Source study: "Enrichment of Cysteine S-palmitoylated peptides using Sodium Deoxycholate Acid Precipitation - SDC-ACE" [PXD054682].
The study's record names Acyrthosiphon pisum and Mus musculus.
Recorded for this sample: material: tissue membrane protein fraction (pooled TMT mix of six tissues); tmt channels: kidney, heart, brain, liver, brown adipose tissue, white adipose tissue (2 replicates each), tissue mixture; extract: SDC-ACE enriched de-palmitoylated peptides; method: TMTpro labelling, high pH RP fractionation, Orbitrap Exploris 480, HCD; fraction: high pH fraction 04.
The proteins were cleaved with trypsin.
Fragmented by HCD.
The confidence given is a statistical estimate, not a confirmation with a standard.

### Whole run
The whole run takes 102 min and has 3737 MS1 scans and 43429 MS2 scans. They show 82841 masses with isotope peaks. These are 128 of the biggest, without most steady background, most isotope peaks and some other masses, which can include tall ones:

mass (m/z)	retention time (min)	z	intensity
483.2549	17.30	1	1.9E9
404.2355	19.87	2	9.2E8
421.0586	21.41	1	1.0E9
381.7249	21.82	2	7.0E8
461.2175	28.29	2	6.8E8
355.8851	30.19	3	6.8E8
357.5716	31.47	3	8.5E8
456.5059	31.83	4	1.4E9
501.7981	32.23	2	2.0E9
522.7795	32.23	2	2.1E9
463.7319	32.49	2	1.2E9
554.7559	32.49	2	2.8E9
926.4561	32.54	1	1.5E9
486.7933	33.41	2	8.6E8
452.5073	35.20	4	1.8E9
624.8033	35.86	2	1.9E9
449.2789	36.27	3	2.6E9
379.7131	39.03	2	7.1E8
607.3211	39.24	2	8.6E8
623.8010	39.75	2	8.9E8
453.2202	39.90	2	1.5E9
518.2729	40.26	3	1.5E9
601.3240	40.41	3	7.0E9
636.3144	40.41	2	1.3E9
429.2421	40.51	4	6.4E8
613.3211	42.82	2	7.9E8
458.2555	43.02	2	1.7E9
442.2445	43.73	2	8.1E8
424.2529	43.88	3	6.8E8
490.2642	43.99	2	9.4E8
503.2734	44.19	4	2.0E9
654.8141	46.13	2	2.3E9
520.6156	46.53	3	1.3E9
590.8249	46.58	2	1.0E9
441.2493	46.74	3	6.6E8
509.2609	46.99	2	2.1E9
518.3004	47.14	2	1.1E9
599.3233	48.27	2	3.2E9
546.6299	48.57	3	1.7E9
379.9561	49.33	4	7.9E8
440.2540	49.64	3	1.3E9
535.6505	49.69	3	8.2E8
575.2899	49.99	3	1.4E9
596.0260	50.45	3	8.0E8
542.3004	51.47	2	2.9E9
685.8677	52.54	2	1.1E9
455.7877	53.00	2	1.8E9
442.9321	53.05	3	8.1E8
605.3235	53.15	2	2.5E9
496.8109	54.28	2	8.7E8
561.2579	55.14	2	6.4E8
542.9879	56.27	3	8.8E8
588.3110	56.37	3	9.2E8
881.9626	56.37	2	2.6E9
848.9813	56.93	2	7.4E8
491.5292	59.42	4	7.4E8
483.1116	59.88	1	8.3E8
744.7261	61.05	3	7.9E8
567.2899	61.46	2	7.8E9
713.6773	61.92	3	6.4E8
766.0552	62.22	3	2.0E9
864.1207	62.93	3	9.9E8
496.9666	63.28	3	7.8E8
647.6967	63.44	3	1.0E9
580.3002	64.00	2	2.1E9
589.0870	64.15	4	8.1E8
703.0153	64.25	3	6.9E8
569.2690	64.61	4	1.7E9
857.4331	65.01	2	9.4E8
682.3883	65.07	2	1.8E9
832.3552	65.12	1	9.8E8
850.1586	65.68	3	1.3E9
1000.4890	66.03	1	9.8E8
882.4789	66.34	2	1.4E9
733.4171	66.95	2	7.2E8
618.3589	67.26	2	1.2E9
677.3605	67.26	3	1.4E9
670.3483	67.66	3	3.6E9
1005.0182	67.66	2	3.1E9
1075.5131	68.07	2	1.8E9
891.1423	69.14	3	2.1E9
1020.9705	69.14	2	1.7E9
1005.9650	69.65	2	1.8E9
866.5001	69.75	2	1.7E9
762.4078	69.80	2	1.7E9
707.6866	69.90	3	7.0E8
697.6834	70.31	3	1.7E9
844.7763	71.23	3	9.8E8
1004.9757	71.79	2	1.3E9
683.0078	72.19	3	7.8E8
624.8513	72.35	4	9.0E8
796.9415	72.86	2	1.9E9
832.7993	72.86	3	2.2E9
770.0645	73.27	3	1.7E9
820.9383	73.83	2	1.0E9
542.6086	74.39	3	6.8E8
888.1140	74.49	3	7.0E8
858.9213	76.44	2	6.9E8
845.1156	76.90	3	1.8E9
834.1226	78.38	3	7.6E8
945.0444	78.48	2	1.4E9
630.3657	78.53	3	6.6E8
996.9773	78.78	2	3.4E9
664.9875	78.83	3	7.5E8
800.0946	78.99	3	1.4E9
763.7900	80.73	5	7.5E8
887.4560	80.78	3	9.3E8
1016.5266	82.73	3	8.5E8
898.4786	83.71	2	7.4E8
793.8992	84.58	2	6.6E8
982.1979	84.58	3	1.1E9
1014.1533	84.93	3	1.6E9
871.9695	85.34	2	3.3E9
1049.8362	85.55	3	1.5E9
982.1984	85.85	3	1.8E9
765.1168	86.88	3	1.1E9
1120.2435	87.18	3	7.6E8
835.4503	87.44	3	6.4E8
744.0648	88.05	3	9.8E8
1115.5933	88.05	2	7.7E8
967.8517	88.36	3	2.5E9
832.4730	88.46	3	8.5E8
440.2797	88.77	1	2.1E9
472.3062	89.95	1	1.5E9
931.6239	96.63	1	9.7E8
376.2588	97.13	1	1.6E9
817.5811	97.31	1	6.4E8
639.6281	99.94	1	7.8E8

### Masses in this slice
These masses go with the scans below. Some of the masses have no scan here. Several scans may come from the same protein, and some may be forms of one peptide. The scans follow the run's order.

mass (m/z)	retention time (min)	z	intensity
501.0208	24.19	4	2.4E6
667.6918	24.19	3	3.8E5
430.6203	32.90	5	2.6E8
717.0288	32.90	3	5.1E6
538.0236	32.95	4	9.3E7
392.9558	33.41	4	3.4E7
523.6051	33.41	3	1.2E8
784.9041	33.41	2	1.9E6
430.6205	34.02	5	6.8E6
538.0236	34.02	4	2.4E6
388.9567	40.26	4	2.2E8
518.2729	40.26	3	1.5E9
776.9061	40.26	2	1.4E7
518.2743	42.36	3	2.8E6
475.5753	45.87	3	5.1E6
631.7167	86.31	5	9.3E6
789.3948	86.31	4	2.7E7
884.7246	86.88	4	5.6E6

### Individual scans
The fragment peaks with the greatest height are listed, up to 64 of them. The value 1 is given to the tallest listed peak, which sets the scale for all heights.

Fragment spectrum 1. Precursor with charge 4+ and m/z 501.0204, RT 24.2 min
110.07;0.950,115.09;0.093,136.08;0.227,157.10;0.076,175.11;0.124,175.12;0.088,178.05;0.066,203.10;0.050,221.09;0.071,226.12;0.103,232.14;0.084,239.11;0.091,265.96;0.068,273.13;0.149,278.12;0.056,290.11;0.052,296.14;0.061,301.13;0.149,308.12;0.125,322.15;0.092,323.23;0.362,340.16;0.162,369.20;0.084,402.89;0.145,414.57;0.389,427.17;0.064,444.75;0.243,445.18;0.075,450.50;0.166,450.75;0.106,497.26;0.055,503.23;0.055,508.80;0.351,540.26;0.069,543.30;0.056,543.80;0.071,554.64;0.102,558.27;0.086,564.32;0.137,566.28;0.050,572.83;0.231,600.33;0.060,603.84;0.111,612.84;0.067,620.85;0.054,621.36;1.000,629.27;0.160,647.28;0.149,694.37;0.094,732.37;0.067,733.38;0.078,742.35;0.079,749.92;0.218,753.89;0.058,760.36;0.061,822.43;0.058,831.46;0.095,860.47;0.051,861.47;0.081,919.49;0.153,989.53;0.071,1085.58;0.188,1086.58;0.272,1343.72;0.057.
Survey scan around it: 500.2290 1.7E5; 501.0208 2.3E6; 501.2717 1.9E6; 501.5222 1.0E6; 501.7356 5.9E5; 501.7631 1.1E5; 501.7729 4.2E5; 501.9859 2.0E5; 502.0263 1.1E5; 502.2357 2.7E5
ID: TTHYGSLPQK[+304.2071]SQHGR
Assignment confidence: confident, 99%
Explained peaks:
m/z 110.07: immonium H
m/z 136.08: immonium Y
m/z 175.11: a2
m/z 175.12: y1
m/z 203.10: b2
m/z 221.09: internal YG
m/z 226.12: internal PQ
m/z 232.14: y2
m/z 239.11: internal TH
m/z 273.13: internal HY-28
m/z 290.11: internal YGS-18
m/z 301.13: internal HY
m/z 308.12: internal YGS
m/z 322.15: b3-18
m/z 340.16: b3
m/z 369.20: y3
m/z 414.57: y8^3
m/z 445.18: internal HYGS
m/z 450.50: y13^4
m/z 450.75: y13^4 M+1
m/z 497.26: y4
m/z 503.23: b4
m/z 508.80: y6^2
m/z 554.64: y12^3
m/z 564.32: y7-17^2
m/z 566.28: y5-18
m/z 572.83: y7^2
m/z 600.33: y13^3
m/z 612.84: y8-17^2
m/z 621.36: y8^2
m/z 629.27: b6-18
m/z 647.28: b6
m/z 742.35: b7-18
m/z 749.92: y11^2
m/z 760.36: b7
m/z 831.46: y12^2

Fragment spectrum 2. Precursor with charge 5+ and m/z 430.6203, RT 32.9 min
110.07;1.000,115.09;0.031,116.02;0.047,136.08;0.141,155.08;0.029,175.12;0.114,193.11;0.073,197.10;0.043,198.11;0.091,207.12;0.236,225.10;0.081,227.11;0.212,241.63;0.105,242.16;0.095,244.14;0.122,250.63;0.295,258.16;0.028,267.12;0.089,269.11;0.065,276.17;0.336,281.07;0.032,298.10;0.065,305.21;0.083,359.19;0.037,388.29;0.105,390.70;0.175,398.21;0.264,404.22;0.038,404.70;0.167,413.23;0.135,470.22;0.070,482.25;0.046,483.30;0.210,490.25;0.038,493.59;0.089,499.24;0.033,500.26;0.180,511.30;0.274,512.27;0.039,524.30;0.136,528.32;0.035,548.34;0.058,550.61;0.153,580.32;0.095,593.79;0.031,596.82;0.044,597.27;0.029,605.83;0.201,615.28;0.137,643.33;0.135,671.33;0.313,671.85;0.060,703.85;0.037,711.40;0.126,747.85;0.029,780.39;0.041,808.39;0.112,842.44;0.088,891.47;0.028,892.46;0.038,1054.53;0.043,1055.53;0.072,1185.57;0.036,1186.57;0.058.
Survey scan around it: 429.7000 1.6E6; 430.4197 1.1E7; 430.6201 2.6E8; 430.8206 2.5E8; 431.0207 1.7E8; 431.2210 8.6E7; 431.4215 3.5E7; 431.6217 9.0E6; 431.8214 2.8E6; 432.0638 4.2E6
ID: SRPGLC[+57.0215]HMYK[+304.2071]DSHTR
Assignment confidence: confident, 99%
Explained peaks:
m/z 110.07: immonium H
m/z 136.08: immonium Y
m/z 155.08: internal PG
m/z 175.12: y1
m/z 197.10: internal SH-28
m/z 198.11: y3-18^2
m/z 207.12: y3^2
m/z 225.10: internal SH
m/z 227.11: b2-17
m/z 241.63: y4-18^2
m/z 244.14: b2
m/z 250.63: y4^2
m/z 258.16: y2-18
m/z 269.11: internal HM
m/z 276.17: y2
m/z 298.10: internal C[+57.0215]H
m/z 305.21: tag ion
m/z 398.21: b4
m/z 404.22: y7^3
m/z 404.70: b7^2
m/z 413.23: y3
m/z 470.22: b8^2
m/z 482.25: y4-18
m/z 483.30: a5
m/z 493.59: y9^3
m/z 500.26: y4
m/z 511.30: b5
m/z 512.27: b10^3
m/z 524.30: y6^2
m/z 548.34: internal K[+304.2071]D
m/z 550.61: b11^3
m/z 596.82: y7-18^2
m/z 597.27: y5-18
m/z 605.83: y7^2
m/z 615.28: y5
m/z 643.33: a6
m/z 671.33: b6
m/z 711.40: internal YK[+304.2071]D
m/z 780.39: a7
m/z 808.39: b7
m/z 842.44: internal MYK[+304.2071]D

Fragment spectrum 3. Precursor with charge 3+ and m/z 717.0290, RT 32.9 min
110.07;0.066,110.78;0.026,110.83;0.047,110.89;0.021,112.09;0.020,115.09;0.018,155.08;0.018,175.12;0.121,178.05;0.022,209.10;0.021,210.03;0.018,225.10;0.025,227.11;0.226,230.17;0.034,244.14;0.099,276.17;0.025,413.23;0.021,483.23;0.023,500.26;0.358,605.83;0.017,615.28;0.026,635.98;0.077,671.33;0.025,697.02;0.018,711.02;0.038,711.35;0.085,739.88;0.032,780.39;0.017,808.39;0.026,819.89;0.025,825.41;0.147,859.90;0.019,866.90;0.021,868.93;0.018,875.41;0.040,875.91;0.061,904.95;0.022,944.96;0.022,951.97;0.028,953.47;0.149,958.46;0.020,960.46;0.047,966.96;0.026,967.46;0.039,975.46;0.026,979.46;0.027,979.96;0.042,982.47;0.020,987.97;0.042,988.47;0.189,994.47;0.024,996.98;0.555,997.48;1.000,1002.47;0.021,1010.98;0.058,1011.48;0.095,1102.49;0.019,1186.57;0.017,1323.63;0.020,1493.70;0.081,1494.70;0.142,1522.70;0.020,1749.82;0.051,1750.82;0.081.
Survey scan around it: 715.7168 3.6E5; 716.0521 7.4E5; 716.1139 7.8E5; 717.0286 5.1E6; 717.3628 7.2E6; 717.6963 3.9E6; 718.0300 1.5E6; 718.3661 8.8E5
The same neutral mass as scan 2, at another charge and at about the same time. Recurring here: scan 2's b6, b7, y1, y2, y3, y4, y5 and y7^2.
ID: SRPGLC[+57.0215]HMYK[+304.2071]DSHTR
Assignment confidence: confident, 99%
Explained peaks:
m/z 110.07: immonium H
m/z 112.09: immonium R-17
m/z 175.12: y1
m/z 227.11: b2-17
m/z 244.14: b2
m/z 276.17: y2
m/z 413.23: y3
m/z 483.23: y4-17
m/z 500.26: y4
m/z 605.83: y7^2
m/z 615.28: y5
m/z 635.98: y13^3
m/z 671.33: b6
m/z 711.02: prec-18^3
m/z 711.35: prec-17^3
m/z 739.88: y9^2
m/z 780.39: a7
m/z 808.39: b7
m/z 819.89: y10^2
m/z 825.41: b11^2
m/z 868.93: b12^2
m/z 904.95: y12^2
m/z 944.96: y13-17^2
m/z 953.47: y13^2
m/z 979.46: b14-17^2
m/z 979.96: b14-17^2 M+1
m/z 987.97: b14^2
m/z 1102.49: b9

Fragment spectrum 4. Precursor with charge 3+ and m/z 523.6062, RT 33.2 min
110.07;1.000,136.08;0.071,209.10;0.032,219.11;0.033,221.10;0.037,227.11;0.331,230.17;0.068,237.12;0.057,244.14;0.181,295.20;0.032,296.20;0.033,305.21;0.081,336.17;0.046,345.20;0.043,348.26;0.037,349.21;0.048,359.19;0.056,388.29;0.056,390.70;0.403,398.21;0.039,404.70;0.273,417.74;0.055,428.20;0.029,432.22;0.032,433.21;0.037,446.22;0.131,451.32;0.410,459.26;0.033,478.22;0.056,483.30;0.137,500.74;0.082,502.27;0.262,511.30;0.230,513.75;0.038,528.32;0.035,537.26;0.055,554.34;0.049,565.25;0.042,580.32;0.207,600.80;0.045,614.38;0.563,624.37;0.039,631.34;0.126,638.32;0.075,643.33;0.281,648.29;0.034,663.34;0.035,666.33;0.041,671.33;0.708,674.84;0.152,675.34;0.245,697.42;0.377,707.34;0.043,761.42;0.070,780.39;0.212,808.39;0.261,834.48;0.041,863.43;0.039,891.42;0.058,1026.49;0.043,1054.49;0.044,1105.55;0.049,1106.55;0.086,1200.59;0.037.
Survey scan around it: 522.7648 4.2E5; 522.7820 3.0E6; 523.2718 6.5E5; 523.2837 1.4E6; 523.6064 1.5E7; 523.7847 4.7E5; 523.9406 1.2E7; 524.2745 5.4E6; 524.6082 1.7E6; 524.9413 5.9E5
Compared with scan 2, the neutral mass is about 580.27 Da lighter. The peaks in common include that scan's b2, b4, b5, b6, b7 and b7^2.
ID: SRPGLC[+57.0215]HM[+15.9949]YK[+304.2071]
Assignment confidence: confident, 99%
Explained peaks:
m/z 110.07: immonium H
m/z 136.08: immonium Y
m/z 227.11: b2-17
m/z 244.14: b2
m/z 305.21: tag ion
m/z 336.17: b6^2
m/z 398.21: b4
m/z 404.70: b7^2
m/z 428.20: internal PGLC[+57.0215]
m/z 451.32: y1
m/z 478.22: b8^2
m/z 483.30: a5
m/z 502.27: prec-64^3
m/z 511.30: b5
m/z 565.25: internal PGLC[+57.0215]H
m/z 614.38: y2
m/z 631.34: y8-64^2
m/z 643.33: a6
m/z 663.34: y8^2
m/z 671.33: b6
m/z 697.42: y3-64
m/z 761.42: y3
m/z 780.39: a7
m/z 808.39: b7
m/z 834.48: y4-64
m/z 891.42: b8-64
m/z 1054.49: b9-64

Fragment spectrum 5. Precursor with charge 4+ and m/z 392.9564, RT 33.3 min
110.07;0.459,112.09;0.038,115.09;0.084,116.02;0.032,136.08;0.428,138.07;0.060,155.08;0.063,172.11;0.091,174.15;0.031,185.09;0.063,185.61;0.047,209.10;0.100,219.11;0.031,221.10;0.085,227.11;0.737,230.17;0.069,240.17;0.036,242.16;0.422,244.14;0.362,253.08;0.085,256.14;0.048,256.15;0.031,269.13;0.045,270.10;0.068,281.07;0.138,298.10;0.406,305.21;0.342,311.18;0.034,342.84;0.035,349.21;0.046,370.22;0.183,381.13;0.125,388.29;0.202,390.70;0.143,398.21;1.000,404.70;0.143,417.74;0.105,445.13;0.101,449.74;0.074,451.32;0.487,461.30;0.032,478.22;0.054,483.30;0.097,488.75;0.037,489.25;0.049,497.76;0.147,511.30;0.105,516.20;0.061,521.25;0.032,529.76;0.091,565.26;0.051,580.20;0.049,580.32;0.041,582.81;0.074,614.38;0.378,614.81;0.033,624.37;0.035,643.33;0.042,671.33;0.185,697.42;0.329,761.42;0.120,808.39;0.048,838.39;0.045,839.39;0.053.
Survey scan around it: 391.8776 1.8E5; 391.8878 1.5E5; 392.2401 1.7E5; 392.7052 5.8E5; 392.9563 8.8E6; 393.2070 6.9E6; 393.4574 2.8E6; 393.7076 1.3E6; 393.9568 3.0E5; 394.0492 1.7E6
Same neutral mass as scan 4, at another charge and at about the same time. Shared peaks include scan 4's b5, b6, b7, b7^2, b8^2, y1, y2 and y3.
ID: SRPGLC[+57.0215]HM[+15.9949]YK[+304.2071]
Assignment confidence: confident, 99%
Explained peaks:
m/z 110.07: immonium H
m/z 112.09: immonium R-17
m/z 136.08: immonium Y
m/z 155.08: internal PG
m/z 227.11: b2-17
m/z 244.14: b2
m/z 256.15: b5^2
m/z 270.10: internal C[+57.0215]H-28
m/z 298.10: internal C[+57.0215]H
m/z 305.21: tag ion
m/z 311.18: internal RPG
m/z 370.22: a4
m/z 398.21: b4
m/z 404.70: b7^2
m/z 417.74: y4-64^2
m/z 445.13: internal C[+57.0215]HM[+15.9949]
m/z 449.74: y4^2
m/z 451.32: y1
m/z 478.22: b8^2
m/z 483.30: a5
m/z 497.76: y5-64^2
m/z 511.30: b5
m/z 521.25: y5-17^2
m/z 529.76: y5^2
m/z 565.26: internal PGLC[+57.0215]H
m/z 582.81: y7-64^2
m/z 614.38: y2
m/z 614.81: y7^2
m/z 643.33: a6
m/z 671.33: b6
m/z 697.42: y3-64
m/z 761.42: y3
m/z 808.39: b7

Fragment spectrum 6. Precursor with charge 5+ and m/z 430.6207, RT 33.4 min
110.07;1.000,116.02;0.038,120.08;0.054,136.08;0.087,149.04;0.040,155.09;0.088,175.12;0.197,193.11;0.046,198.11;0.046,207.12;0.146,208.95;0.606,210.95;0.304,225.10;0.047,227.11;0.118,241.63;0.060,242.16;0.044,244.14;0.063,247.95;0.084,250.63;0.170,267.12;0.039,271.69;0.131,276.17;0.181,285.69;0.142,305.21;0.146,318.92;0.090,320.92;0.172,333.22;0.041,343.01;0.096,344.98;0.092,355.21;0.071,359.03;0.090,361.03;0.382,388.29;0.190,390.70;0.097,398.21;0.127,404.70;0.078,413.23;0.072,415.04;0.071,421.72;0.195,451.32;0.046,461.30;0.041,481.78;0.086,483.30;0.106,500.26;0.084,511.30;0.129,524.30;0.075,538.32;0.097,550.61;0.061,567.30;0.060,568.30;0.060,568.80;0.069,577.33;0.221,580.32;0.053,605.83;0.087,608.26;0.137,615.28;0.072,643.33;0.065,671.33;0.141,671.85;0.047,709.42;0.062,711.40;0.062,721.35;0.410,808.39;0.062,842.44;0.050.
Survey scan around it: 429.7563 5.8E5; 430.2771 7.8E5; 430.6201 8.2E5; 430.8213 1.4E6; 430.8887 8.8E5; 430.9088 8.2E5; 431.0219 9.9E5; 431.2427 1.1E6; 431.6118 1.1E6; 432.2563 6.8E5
The same neutral mass as scan 3, in a different charge state. Recurring here: scan 3's b6, b7, y1, y2, y3, y4, y5 and y7^2.
ID: SRPGLC[+57.0215]HMYK[+304.2071]DSHTR
Assignment confidence: confident, 99%
Explained peaks:
m/z 110.07: immonium H
m/z 136.08: immonium Y
m/z 175.12: y1
m/z 198.11: y3-18^2
m/z 207.12: y3^2
m/z 227.11: b2-17
m/z 241.63: y4-18^2
m/z 244.14: b2
m/z 250.63: y4^2
m/z 276.17: y2
m/z 305.21: tag ion
m/z 398.21: b4
m/z 404.70: b7^2
m/z 413.23: y3
m/z 483.30: a5
m/z 500.26: y4
m/z 511.30: b5
m/z 524.30: y6^2
m/z 550.61: b11^3
m/z 605.83: y7^2
m/z 615.28: y5
m/z 643.33: a6
m/z 671.33: b6
m/z 711.40: internal YK[+304.2071]D
m/z 808.39: b7
m/z 842.44: internal MYK[+304.2071]D

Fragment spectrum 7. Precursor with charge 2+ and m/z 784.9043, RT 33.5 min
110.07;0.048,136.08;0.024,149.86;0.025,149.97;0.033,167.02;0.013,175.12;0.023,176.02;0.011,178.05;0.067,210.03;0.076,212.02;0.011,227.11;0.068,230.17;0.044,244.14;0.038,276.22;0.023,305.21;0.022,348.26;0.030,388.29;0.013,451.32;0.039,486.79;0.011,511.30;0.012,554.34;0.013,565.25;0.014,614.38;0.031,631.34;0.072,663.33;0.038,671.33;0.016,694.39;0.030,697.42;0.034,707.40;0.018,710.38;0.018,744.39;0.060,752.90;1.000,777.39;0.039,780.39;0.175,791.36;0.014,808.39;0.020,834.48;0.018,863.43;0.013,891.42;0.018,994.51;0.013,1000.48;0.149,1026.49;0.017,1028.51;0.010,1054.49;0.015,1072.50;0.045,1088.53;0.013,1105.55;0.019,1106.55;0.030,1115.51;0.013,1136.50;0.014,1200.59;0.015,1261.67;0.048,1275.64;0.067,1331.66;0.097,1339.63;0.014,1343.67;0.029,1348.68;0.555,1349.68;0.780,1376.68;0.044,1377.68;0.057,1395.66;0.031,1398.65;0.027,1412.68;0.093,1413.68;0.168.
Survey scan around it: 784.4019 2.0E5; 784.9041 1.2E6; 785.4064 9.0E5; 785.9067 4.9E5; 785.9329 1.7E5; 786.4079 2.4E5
The same neutral mass as scan 5, at another charge and at about the same time. Recurring here: scan 5's b2, b5, b6, b7, y1 and y2.
ID: SRPGLC[+57.0215]HM[+15.9949]YK[+304.2071]
Assignment confidence: probable, 85%
Explained peaks:
m/z 110.07: immonium H
m/z 136.08: immonium Y
m/z 227.11: b2-17
m/z 244.14: b2
m/z 305.21: tag ion
m/z 451.32: y1
m/z 511.30: b5
m/z 614.38: y2
m/z 631.34: y8-64^2
m/z 663.33: y8^2
m/z 671.33: b6
m/z 697.42: y3-64
m/z 744.39: y3-17
m/z 752.90: prec-64^2
m/z 780.39: a7
m/z 791.36: b7-17
m/z 808.39: b7
m/z 834.48: y4-64
m/z 891.42: b8-64
m/z 994.51: y5-64
m/z 1054.49: b9-64
m/z 1261.67: y8-64

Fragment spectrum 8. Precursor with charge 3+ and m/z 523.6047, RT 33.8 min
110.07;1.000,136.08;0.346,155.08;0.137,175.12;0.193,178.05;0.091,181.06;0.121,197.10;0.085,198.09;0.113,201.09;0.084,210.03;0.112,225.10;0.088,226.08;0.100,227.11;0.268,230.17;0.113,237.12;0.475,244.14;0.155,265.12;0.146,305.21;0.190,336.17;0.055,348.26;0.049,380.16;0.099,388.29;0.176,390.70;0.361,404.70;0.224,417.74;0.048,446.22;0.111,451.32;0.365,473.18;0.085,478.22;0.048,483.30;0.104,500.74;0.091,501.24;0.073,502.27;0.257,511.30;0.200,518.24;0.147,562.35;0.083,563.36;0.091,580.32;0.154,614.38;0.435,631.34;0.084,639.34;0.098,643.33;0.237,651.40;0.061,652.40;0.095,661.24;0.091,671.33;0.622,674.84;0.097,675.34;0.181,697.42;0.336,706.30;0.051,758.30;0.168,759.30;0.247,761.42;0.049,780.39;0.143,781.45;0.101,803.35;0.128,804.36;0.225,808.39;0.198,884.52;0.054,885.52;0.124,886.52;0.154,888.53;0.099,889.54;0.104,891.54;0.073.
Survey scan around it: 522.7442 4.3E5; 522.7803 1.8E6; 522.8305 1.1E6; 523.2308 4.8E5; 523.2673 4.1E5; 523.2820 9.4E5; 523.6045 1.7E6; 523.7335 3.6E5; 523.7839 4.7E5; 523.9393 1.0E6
The same neutral mass as scan 7, at another charge and at about the same time. Recurring here: scan 7's b2, b5, b6, b7, y1 and y2.
ID: SRPGLC[+57.0215]HM[+15.9949]YK[+304.2071]
Assignment confidence: confident, 99%
Explained peaks:
m/z 110.07: immonium H
m/z 136.08: immonium Y
m/z 227.11: b2-17
m/z 244.14: b2
m/z 305.21: tag ion
m/z 336.17: b6^2
m/z 404.70: b7^2
m/z 451.32: y1
m/z 478.22: b8^2
m/z 483.30: a5
m/z 502.27: prec-64^3
m/z 511.30: b5
m/z 614.38: y2
m/z 643.33: a6
m/z 671.33: b6
m/z 697.42: y3-64
m/z 761.42: y3
m/z 780.39: a7
m/z 808.39: b7

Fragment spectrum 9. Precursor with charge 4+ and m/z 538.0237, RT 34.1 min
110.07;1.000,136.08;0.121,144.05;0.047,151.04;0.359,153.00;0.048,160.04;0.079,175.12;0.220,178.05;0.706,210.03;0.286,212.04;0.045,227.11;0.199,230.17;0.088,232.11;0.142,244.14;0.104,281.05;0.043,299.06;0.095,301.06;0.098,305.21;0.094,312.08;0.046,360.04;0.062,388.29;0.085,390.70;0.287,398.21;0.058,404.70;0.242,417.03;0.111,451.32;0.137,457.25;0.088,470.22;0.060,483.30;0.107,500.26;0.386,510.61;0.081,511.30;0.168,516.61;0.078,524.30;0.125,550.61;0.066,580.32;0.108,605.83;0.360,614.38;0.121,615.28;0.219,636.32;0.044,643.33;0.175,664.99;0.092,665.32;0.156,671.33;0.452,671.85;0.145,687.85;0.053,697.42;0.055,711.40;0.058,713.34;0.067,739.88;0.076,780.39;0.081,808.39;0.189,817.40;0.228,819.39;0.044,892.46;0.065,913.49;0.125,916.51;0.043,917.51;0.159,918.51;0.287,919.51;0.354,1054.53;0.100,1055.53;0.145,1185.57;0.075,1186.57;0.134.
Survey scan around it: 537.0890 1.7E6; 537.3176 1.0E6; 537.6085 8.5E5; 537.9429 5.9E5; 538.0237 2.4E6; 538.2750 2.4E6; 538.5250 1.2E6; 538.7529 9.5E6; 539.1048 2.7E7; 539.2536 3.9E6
The same neutral mass as scan 3, in a different charge state. Recurring here: scan 3's b2, b6, b7, y1, y4, y5, y7^2 and y9^2.
ID: SRPGLC[+57.0215]HMYK[+304.2071]DSHTR
Assignment confidence: confident, 99%
Explained peaks:
m/z 110.07: immonium H
m/z 136.08: immonium Y
m/z 175.12: y1
m/z 227.11: b2-17
m/z 244.14: b2
m/z 305.21: tag ion
m/z 398.21: b4
m/z 404.70: b7^2
m/z 470.22: b8^2
m/z 483.30: a5
m/z 500.26: y4
m/z 511.30: b5
m/z 524.30: y6^2
m/z 550.61: b11^3
m/z 605.83: y7^2
m/z 615.28: y5
m/z 643.33: a6
m/z 671.33: b6
m/z 711.40: internal YK[+304.2071]D
m/z 739.88: y9^2
m/z 780.39: a7
m/z 808.39: b7

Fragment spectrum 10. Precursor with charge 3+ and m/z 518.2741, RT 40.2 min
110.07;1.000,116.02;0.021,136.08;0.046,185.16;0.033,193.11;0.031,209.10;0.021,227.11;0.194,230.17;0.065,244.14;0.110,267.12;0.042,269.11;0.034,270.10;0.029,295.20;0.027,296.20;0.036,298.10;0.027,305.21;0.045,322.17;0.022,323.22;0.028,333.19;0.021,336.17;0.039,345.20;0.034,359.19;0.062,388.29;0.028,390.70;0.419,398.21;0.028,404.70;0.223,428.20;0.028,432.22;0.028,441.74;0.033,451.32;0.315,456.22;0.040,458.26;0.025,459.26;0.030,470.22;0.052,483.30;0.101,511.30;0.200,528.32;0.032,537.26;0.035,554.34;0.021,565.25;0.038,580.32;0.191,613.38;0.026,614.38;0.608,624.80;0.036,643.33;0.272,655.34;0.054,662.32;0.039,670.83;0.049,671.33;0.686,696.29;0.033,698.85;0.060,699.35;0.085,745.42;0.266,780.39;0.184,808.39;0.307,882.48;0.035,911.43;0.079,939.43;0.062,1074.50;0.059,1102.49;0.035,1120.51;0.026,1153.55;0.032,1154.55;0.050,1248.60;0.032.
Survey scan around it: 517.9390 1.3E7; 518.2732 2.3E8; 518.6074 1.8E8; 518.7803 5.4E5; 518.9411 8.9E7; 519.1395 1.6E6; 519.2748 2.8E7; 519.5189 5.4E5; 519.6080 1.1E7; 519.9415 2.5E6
Relative to scan 8, the neutral mass is about 15.99 Da lighter. The peaks in common include scan 8's b2, b5, b6, b6^2, b7, b7^2, y1 and y2. Shifted by that mass, divided by the ion's charge: scan 8's b8^2 to 470.22, y3 to 745.42.
ID: SRPGLC[+57.0215]HMYK[+304.2071]
Assignment confidence: confident, 99%
Explained peaks:
m/z 110.07: immonium H
m/z 136.08: immonium Y
m/z 227.11: b2-17
m/z 244.14: b2
m/z 269.11: internal HM
m/z 270.10: internal C[+57.0215]H-28
m/z 298.10: internal C[+57.0215]H
m/z 305.21: tag ion
m/z 336.17: b6^2
m/z 398.21: b4
m/z 404.70: b7^2
m/z 428.20: internal PGLC[+57.0215]
m/z 441.74: y4^2
m/z 451.32: y1
m/z 470.22: b8^2
m/z 483.30: a5
m/z 511.30: b5
m/z 565.25: internal PGLC[+57.0215]H
m/z 614.38: y2
m/z 643.33: a6
m/z 655.34: y8^2
m/z 671.33: b6
m/z 696.29: internal PGLC[+57.0215]HM
m/z 745.42: y3
m/z 780.39: a7
m/z 808.39: b7
m/z 882.48: y4
m/z 911.43: a8
m/z 939.43: b8
m/z 1074.50: a9
m/z 1102.49: b9

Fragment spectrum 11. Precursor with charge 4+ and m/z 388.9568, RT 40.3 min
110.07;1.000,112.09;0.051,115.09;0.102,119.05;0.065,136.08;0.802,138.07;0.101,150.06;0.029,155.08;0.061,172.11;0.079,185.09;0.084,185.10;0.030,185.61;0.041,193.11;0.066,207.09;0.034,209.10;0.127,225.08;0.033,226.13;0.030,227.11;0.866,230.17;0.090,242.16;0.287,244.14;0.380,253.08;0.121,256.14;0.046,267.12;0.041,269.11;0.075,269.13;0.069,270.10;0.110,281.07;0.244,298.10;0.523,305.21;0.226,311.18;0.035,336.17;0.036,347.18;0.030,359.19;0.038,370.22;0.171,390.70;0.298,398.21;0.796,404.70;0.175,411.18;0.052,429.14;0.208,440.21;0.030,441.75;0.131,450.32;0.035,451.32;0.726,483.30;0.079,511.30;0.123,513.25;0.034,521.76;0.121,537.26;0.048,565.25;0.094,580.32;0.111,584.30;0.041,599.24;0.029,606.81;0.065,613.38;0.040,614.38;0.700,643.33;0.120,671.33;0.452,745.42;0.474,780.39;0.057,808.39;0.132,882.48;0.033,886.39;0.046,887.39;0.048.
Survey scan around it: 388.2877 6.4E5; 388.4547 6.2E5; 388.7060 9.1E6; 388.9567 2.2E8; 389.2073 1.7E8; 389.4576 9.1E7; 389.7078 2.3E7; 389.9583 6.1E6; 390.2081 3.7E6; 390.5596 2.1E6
Same neutral mass as scan 10, in a different charge state and at about the same time. Recurring here: scan 10's b6^2, b7, b7^2, y1, y2, y3, y4 and y4^2.
ID: SRPGLC[+57.0215]HMYK[+304.2071]
Assignment confidence: confident, 99%
Explained peaks:
m/z 110.07: immonium H
m/z 112.09: immonium R-17
m/z 136.08: immonium Y
m/z 155.08: internal PG
m/z 226.13: b2-18
m/z 227.11: b2-17
m/z 244.14: b2
m/z 269.11: internal HM
m/z 270.10: internal C[+57.0215]H-28
m/z 298.10: internal C[+57.0215]H
m/z 305.21: tag ion
m/z 311.18: internal RPG
m/z 336.17: b6^2
m/z 370.22: a4
m/z 398.21: b4
m/z 404.70: b7^2
m/z 411.18: internal LC[+57.0215]H
m/z 429.14: internal C[+57.0215]HM
m/z 441.75: y4^2
m/z 451.32: y1
m/z 483.30: a5
m/z 511.30: b5
m/z 513.25: y5-17^2
m/z 521.76: y5^2
m/z 565.25: internal PGLC[+57.0215]H
m/z 606.81: y7^2
m/z 614.38: y2
m/z 643.33: a6
m/z 671.33: b6
m/z 745.42: y3
m/z 780.39: a7
m/z 808.39: b7
m/z 882.48: y4

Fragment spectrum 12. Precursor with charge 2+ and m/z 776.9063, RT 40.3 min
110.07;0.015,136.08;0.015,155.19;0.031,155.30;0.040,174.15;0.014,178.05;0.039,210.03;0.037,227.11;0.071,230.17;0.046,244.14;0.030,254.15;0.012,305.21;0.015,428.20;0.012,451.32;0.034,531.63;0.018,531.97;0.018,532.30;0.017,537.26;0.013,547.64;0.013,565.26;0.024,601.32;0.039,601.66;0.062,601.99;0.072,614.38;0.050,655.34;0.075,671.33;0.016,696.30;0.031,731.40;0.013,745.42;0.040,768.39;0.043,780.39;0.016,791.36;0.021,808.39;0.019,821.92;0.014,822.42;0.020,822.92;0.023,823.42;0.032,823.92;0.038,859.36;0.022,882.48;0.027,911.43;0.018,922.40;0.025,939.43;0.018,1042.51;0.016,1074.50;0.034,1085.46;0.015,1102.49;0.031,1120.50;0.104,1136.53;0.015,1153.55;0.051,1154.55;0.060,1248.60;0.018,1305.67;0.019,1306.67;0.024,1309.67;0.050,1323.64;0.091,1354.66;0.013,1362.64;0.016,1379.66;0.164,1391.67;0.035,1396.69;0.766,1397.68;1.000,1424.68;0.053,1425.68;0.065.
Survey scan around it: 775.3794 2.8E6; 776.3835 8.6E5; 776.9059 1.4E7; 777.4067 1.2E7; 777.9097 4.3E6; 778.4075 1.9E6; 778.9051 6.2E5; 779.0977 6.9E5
The same neutral mass as scan 11, in a different charge state and at about the same time. Shared peaks include scan 11's b2, b6, b7, y1, y2, y3 and y4.
ID: SRPGLC[+57.0215]HMYK[+304.2071]
Assignment confidence: confident, 99%
Explained peaks:
m/z 110.07: immonium H
m/z 136.08: immonium Y
m/z 227.11: b2-17
m/z 244.14: b2
m/z 305.21: tag ion
m/z 451.32: y1
m/z 614.38: y2
m/z 655.34: y8^2
m/z 671.33: b6
m/z 745.42: y3
m/z 768.39: prec-17^2
m/z 780.39: a7
m/z 791.36: b7-17
m/z 808.39: b7
m/z 882.48: y4
m/z 911.43: a8
m/z 922.40: b8-17
m/z 939.43: b8
m/z 1042.51: y5
m/z 1074.50: a9
m/z 1085.46: b9-17
m/z 1102.49: b9
m/z 1309.67: y8

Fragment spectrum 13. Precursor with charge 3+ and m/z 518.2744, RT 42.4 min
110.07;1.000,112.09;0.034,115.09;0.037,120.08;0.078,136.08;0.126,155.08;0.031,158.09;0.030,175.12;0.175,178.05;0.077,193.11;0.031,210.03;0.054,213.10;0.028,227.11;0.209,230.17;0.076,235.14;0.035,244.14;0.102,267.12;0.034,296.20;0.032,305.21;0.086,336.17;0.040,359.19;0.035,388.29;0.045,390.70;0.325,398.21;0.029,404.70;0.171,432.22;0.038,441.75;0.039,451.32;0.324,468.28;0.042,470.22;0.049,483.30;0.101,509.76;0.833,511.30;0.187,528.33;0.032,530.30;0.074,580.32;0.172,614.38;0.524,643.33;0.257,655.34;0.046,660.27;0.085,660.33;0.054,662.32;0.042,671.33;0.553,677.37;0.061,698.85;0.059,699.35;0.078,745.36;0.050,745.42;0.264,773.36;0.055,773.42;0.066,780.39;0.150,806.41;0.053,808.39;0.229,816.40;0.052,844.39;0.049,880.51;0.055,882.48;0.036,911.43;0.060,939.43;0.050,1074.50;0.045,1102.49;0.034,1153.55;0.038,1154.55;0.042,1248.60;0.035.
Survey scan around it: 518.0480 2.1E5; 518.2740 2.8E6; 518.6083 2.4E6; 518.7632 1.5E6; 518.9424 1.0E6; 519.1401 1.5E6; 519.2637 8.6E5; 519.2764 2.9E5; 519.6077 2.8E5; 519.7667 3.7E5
Same precursor as scan 10, but 2 min later. Shared peaks include scan 10's b8^2, b9, y1, y2, y3, y4, y4^2 and y8^2.
ID: SRPGLC[+57.0215]HMYK[+304.2071]
Assignment confidence: confident, 99%
Explained peaks:
m/z 110.07: immonium H
m/z 112.09: immonium R-17
m/z 136.08: immonium Y
m/z 155.08: internal PG
m/z 227.11: b2-17
m/z 244.14: b2
m/z 305.21: tag ion
m/z 336.17: b6^2
m/z 398.21: b4
m/z 404.70: b7^2
m/z 441.75: y4^2
m/z 451.32: y1
m/z 470.22: b8^2
m/z 483.30: a5
m/z 511.30: b5
m/z 614.38: y2
m/z 643.33: a6
m/z 655.34: y8^2
m/z 671.33: b6
m/z 745.42: y3
m/z 780.39: a7
m/z 808.39: b7
m/z 882.48: y4
m/z 911.43: a8
m/z 939.43: b8
m/z 1074.50: a9
m/z 1102.49: b9

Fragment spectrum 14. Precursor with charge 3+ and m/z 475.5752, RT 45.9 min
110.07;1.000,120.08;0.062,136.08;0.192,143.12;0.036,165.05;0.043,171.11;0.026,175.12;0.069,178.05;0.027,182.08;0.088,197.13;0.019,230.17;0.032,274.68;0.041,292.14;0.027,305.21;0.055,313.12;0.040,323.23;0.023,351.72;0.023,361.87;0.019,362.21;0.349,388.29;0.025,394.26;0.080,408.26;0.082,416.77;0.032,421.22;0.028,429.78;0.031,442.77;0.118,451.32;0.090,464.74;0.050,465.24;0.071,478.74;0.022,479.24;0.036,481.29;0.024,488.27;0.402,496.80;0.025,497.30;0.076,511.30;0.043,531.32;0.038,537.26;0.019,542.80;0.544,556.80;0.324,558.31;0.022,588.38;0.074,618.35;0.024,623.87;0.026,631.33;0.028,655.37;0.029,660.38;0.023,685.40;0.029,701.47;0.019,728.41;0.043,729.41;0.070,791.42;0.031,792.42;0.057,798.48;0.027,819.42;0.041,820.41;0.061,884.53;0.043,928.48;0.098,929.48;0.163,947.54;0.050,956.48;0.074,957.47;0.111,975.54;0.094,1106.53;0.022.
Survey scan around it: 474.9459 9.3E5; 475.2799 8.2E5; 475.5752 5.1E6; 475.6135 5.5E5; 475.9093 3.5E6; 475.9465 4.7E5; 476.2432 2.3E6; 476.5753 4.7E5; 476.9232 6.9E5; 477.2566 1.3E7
ID: [+304.2071]-SRPGLC[+57.0215]HMY
Assignment confidence: confident, 99%
Explained peaks:
m/z 110.07: immonium H
m/z 136.08: immonium Y
m/z 143.12: internal GL-28
m/z 171.11: internal GL
m/z 182.08: y1
m/z 274.68: b2^2
m/z 305.21: tag ion
m/z 313.12: y2
m/z 351.72: b4^2
m/z 408.26: b5^2
m/z 488.27: b6^2
m/z 531.32: b2-17
m/z 556.80: b7^2
m/z 685.40: b4-17
m/z 798.48: b5-17
m/z 947.54: a6
m/z 975.54: b6

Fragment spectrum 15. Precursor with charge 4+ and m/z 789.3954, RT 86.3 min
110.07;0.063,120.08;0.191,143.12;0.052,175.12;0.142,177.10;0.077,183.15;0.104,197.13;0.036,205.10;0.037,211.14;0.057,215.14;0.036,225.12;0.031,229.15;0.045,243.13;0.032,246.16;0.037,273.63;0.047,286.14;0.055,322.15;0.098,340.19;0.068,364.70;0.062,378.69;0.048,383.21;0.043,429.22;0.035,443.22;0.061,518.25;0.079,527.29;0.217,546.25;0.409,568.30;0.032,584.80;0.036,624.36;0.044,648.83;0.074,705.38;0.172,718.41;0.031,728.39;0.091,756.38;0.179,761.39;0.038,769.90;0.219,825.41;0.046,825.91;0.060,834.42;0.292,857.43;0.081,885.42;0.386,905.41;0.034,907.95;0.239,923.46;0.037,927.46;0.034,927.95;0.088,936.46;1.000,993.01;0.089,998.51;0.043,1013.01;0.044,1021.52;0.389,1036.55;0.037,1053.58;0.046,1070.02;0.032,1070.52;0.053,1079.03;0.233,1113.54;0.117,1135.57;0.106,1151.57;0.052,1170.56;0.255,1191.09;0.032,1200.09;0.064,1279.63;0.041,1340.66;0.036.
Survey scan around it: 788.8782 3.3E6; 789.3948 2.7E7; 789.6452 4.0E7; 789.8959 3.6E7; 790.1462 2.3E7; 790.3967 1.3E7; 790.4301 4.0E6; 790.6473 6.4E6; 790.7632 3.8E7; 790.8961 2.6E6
ID: TRC[+57.0215]QPLELDGLGFEELQDLC[+57.0215]RQLHAR
Assignment confidence: confident, 99%
Explained peaks:
m/z 110.07: immonium H
m/z 120.08: immonium F
m/z 175.12: y1
m/z 177.10: internal GF-28
m/z 183.15: internal PL-28
m/z 205.10: internal GF
m/z 211.14: internal PL
m/z 215.14: internal LE-28
m/z 225.12: internal LE-18
m/z 243.13: internal LE
m/z 246.16: y2
m/z 273.63: b4^2
m/z 286.14: internal LDG
m/z 322.15: b5^2
m/z 340.19: internal PLE
m/z 378.69: b6^2
m/z 383.21: y3
m/z 443.22: b7^2
m/z 518.25: a4
m/z 527.29: y8^2
m/z 546.25: b4
m/z 568.30: internal PLELD
m/z 584.80: y9^2
m/z 624.36: y5
m/z 648.83: y10^2
m/z 705.38: y11^2
m/z 728.39: a6
m/z 756.38: b6
m/z 761.39: y12-17^2
m/z 769.90: y12^2
m/z 825.41: y13-18^2
m/z 825.91: y13-17^2
m/z 834.42: y13^2
m/z 857.43: a7
m/z 885.42: b7
m/z 907.95: y14^2
m/z 923.46: y7-17
m/z 927.46: y15-18^2
m/z 927.95: y15-17^2
m/z 936.46: y15^2
m/z 993.01: y16^2
m/z 998.51: b8
m/z 1013.01: y17-17^2
m/z 1021.52: y17^2
m/z 1036.55: y8-17
m/z 1053.58: y8
m/z 1070.02: y18-18^2
m/z 1070.52: y18-17^2
m/z 1079.03: y18^2
m/z 1113.54: b9
m/z 1135.57: y19^2
m/z 1151.57: y9-17
m/z 1170.56: b10
m/z 1191.09: y20-18^2
m/z 1200.09: y20^2
m/z 1279.63: y10-17
m/z 1340.66: b12

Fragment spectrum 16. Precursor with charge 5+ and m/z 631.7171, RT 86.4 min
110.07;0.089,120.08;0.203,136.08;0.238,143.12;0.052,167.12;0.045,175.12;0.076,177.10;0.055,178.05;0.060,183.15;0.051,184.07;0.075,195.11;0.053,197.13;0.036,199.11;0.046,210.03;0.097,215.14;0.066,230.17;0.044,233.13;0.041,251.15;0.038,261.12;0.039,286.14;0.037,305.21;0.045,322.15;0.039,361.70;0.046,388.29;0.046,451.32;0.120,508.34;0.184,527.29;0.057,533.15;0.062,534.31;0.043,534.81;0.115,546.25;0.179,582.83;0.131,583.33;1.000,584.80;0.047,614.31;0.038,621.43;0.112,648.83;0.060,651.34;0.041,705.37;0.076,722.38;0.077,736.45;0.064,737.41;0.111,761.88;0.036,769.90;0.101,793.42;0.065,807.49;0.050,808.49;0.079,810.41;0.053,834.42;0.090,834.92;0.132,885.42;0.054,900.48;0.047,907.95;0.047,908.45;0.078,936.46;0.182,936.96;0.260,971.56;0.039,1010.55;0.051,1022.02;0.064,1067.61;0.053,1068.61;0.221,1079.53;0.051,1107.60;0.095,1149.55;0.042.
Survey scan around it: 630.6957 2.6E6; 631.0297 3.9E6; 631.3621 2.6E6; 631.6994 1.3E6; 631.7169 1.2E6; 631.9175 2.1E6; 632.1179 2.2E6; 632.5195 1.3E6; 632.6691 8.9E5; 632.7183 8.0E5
The same neutral mass as scan 15, in a different charge state and at about the same time. Shared peaks include that scan's y8^2, y9^2, y10^2, y11^2, y12^2, y13^2, y14^2 and y15^2.
ID: TRC[+57.0215]QPLELDGLGFEELQDLC[+57.0215]RQLHAR
Assignment confidence: probable, 90%
Explained peaks:
m/z 110.07: immonium H
m/z 120.08: immonium F
m/z 175.12: y1
m/z 286.14: internal LDG
m/z 322.15: b5^2
m/z 527.29: y8^2
m/z 546.25: b4
m/z 584.80: y9^2
m/z 648.83: y10^2
m/z 705.37: y11^2
m/z 769.90: y12^2
m/z 834.42: y13^2
m/z 834.92: y13^2 M+1
m/z 885.42: b7
m/z 907.95: y14^2
m/z 908.45: y14^2 M+1
m/z 936.46: y15^2
m/z 936.96: y15^2 M+1

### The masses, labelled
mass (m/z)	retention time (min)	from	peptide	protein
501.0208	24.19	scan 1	TTHYGSLPQK[+304.2071]SQHGR	Mbp (or a close relative)
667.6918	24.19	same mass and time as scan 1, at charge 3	TTHYGSLPQK[+304.2071]SQHGR	Mbp (or a close relative)
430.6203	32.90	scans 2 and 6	SRPGLC[+57.0215]HMYK[+304.2071]DSHTR	Mbp
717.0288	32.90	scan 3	SRPGLC[+57.0215]HMYK[+304.2071]DSHTR	Mbp
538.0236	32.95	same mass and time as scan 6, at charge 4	SRPGLC[+57.0215]HMYK[+304.2071]DSHTR	Mbp
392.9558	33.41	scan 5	SRPGLC[+57.0215]HM[+15.9949]YK[+304.2071]	Mbp
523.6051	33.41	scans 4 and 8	SRPGLC[+57.0215]HM[+15.9949]YK[+304.2071]	Mbp
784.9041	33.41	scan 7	SRPGLC[+57.0215]HM[+15.9949]YK[+304.2071]	Mbp
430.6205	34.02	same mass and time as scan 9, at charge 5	SRPGLC[+57.0215]HMYK[+304.2071]DSHTR	Mbp
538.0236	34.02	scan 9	SRPGLC[+57.0215]HMYK[+304.2071]DSHTR	Mbp
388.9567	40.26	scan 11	SRPGLC[+57.0215]HMYK[+304.2071]	Mbp
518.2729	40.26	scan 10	SRPGLC[+57.0215]HMYK[+304.2071]	Mbp
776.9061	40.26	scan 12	SRPGLC[+57.0215]HMYK[+304.2071]	Mbp
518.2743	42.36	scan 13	SRPGLC[+57.0215]HMYK[+304.2071]	Mbp
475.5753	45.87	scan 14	[+304.2071]-SRPGLC[+57.0215]HMY	Mbp
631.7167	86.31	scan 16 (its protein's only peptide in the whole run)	TRC[+57.0215]QPLELDGLGFEELQDLC[+57.0215]RQLHAR	Tnni3 (rests on one peptide)
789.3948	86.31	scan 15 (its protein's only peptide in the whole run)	TRC[+57.0215]QPLELDGLGFEELQDLC[+57.0215]RQLHAR	Tnni3 (rests on one peptide)
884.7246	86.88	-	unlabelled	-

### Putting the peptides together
- Scans 1, 2, 3, 4, 5, 6, 7, 8, 9, 10, 11, 12, 13 and 14: 4 peptides of Isoform 4 of Myelin basic protein (Mbp, P04370-4). These scans cover residues 74-103 of its 195 residues. 1 of the peptides could also come from a close relative.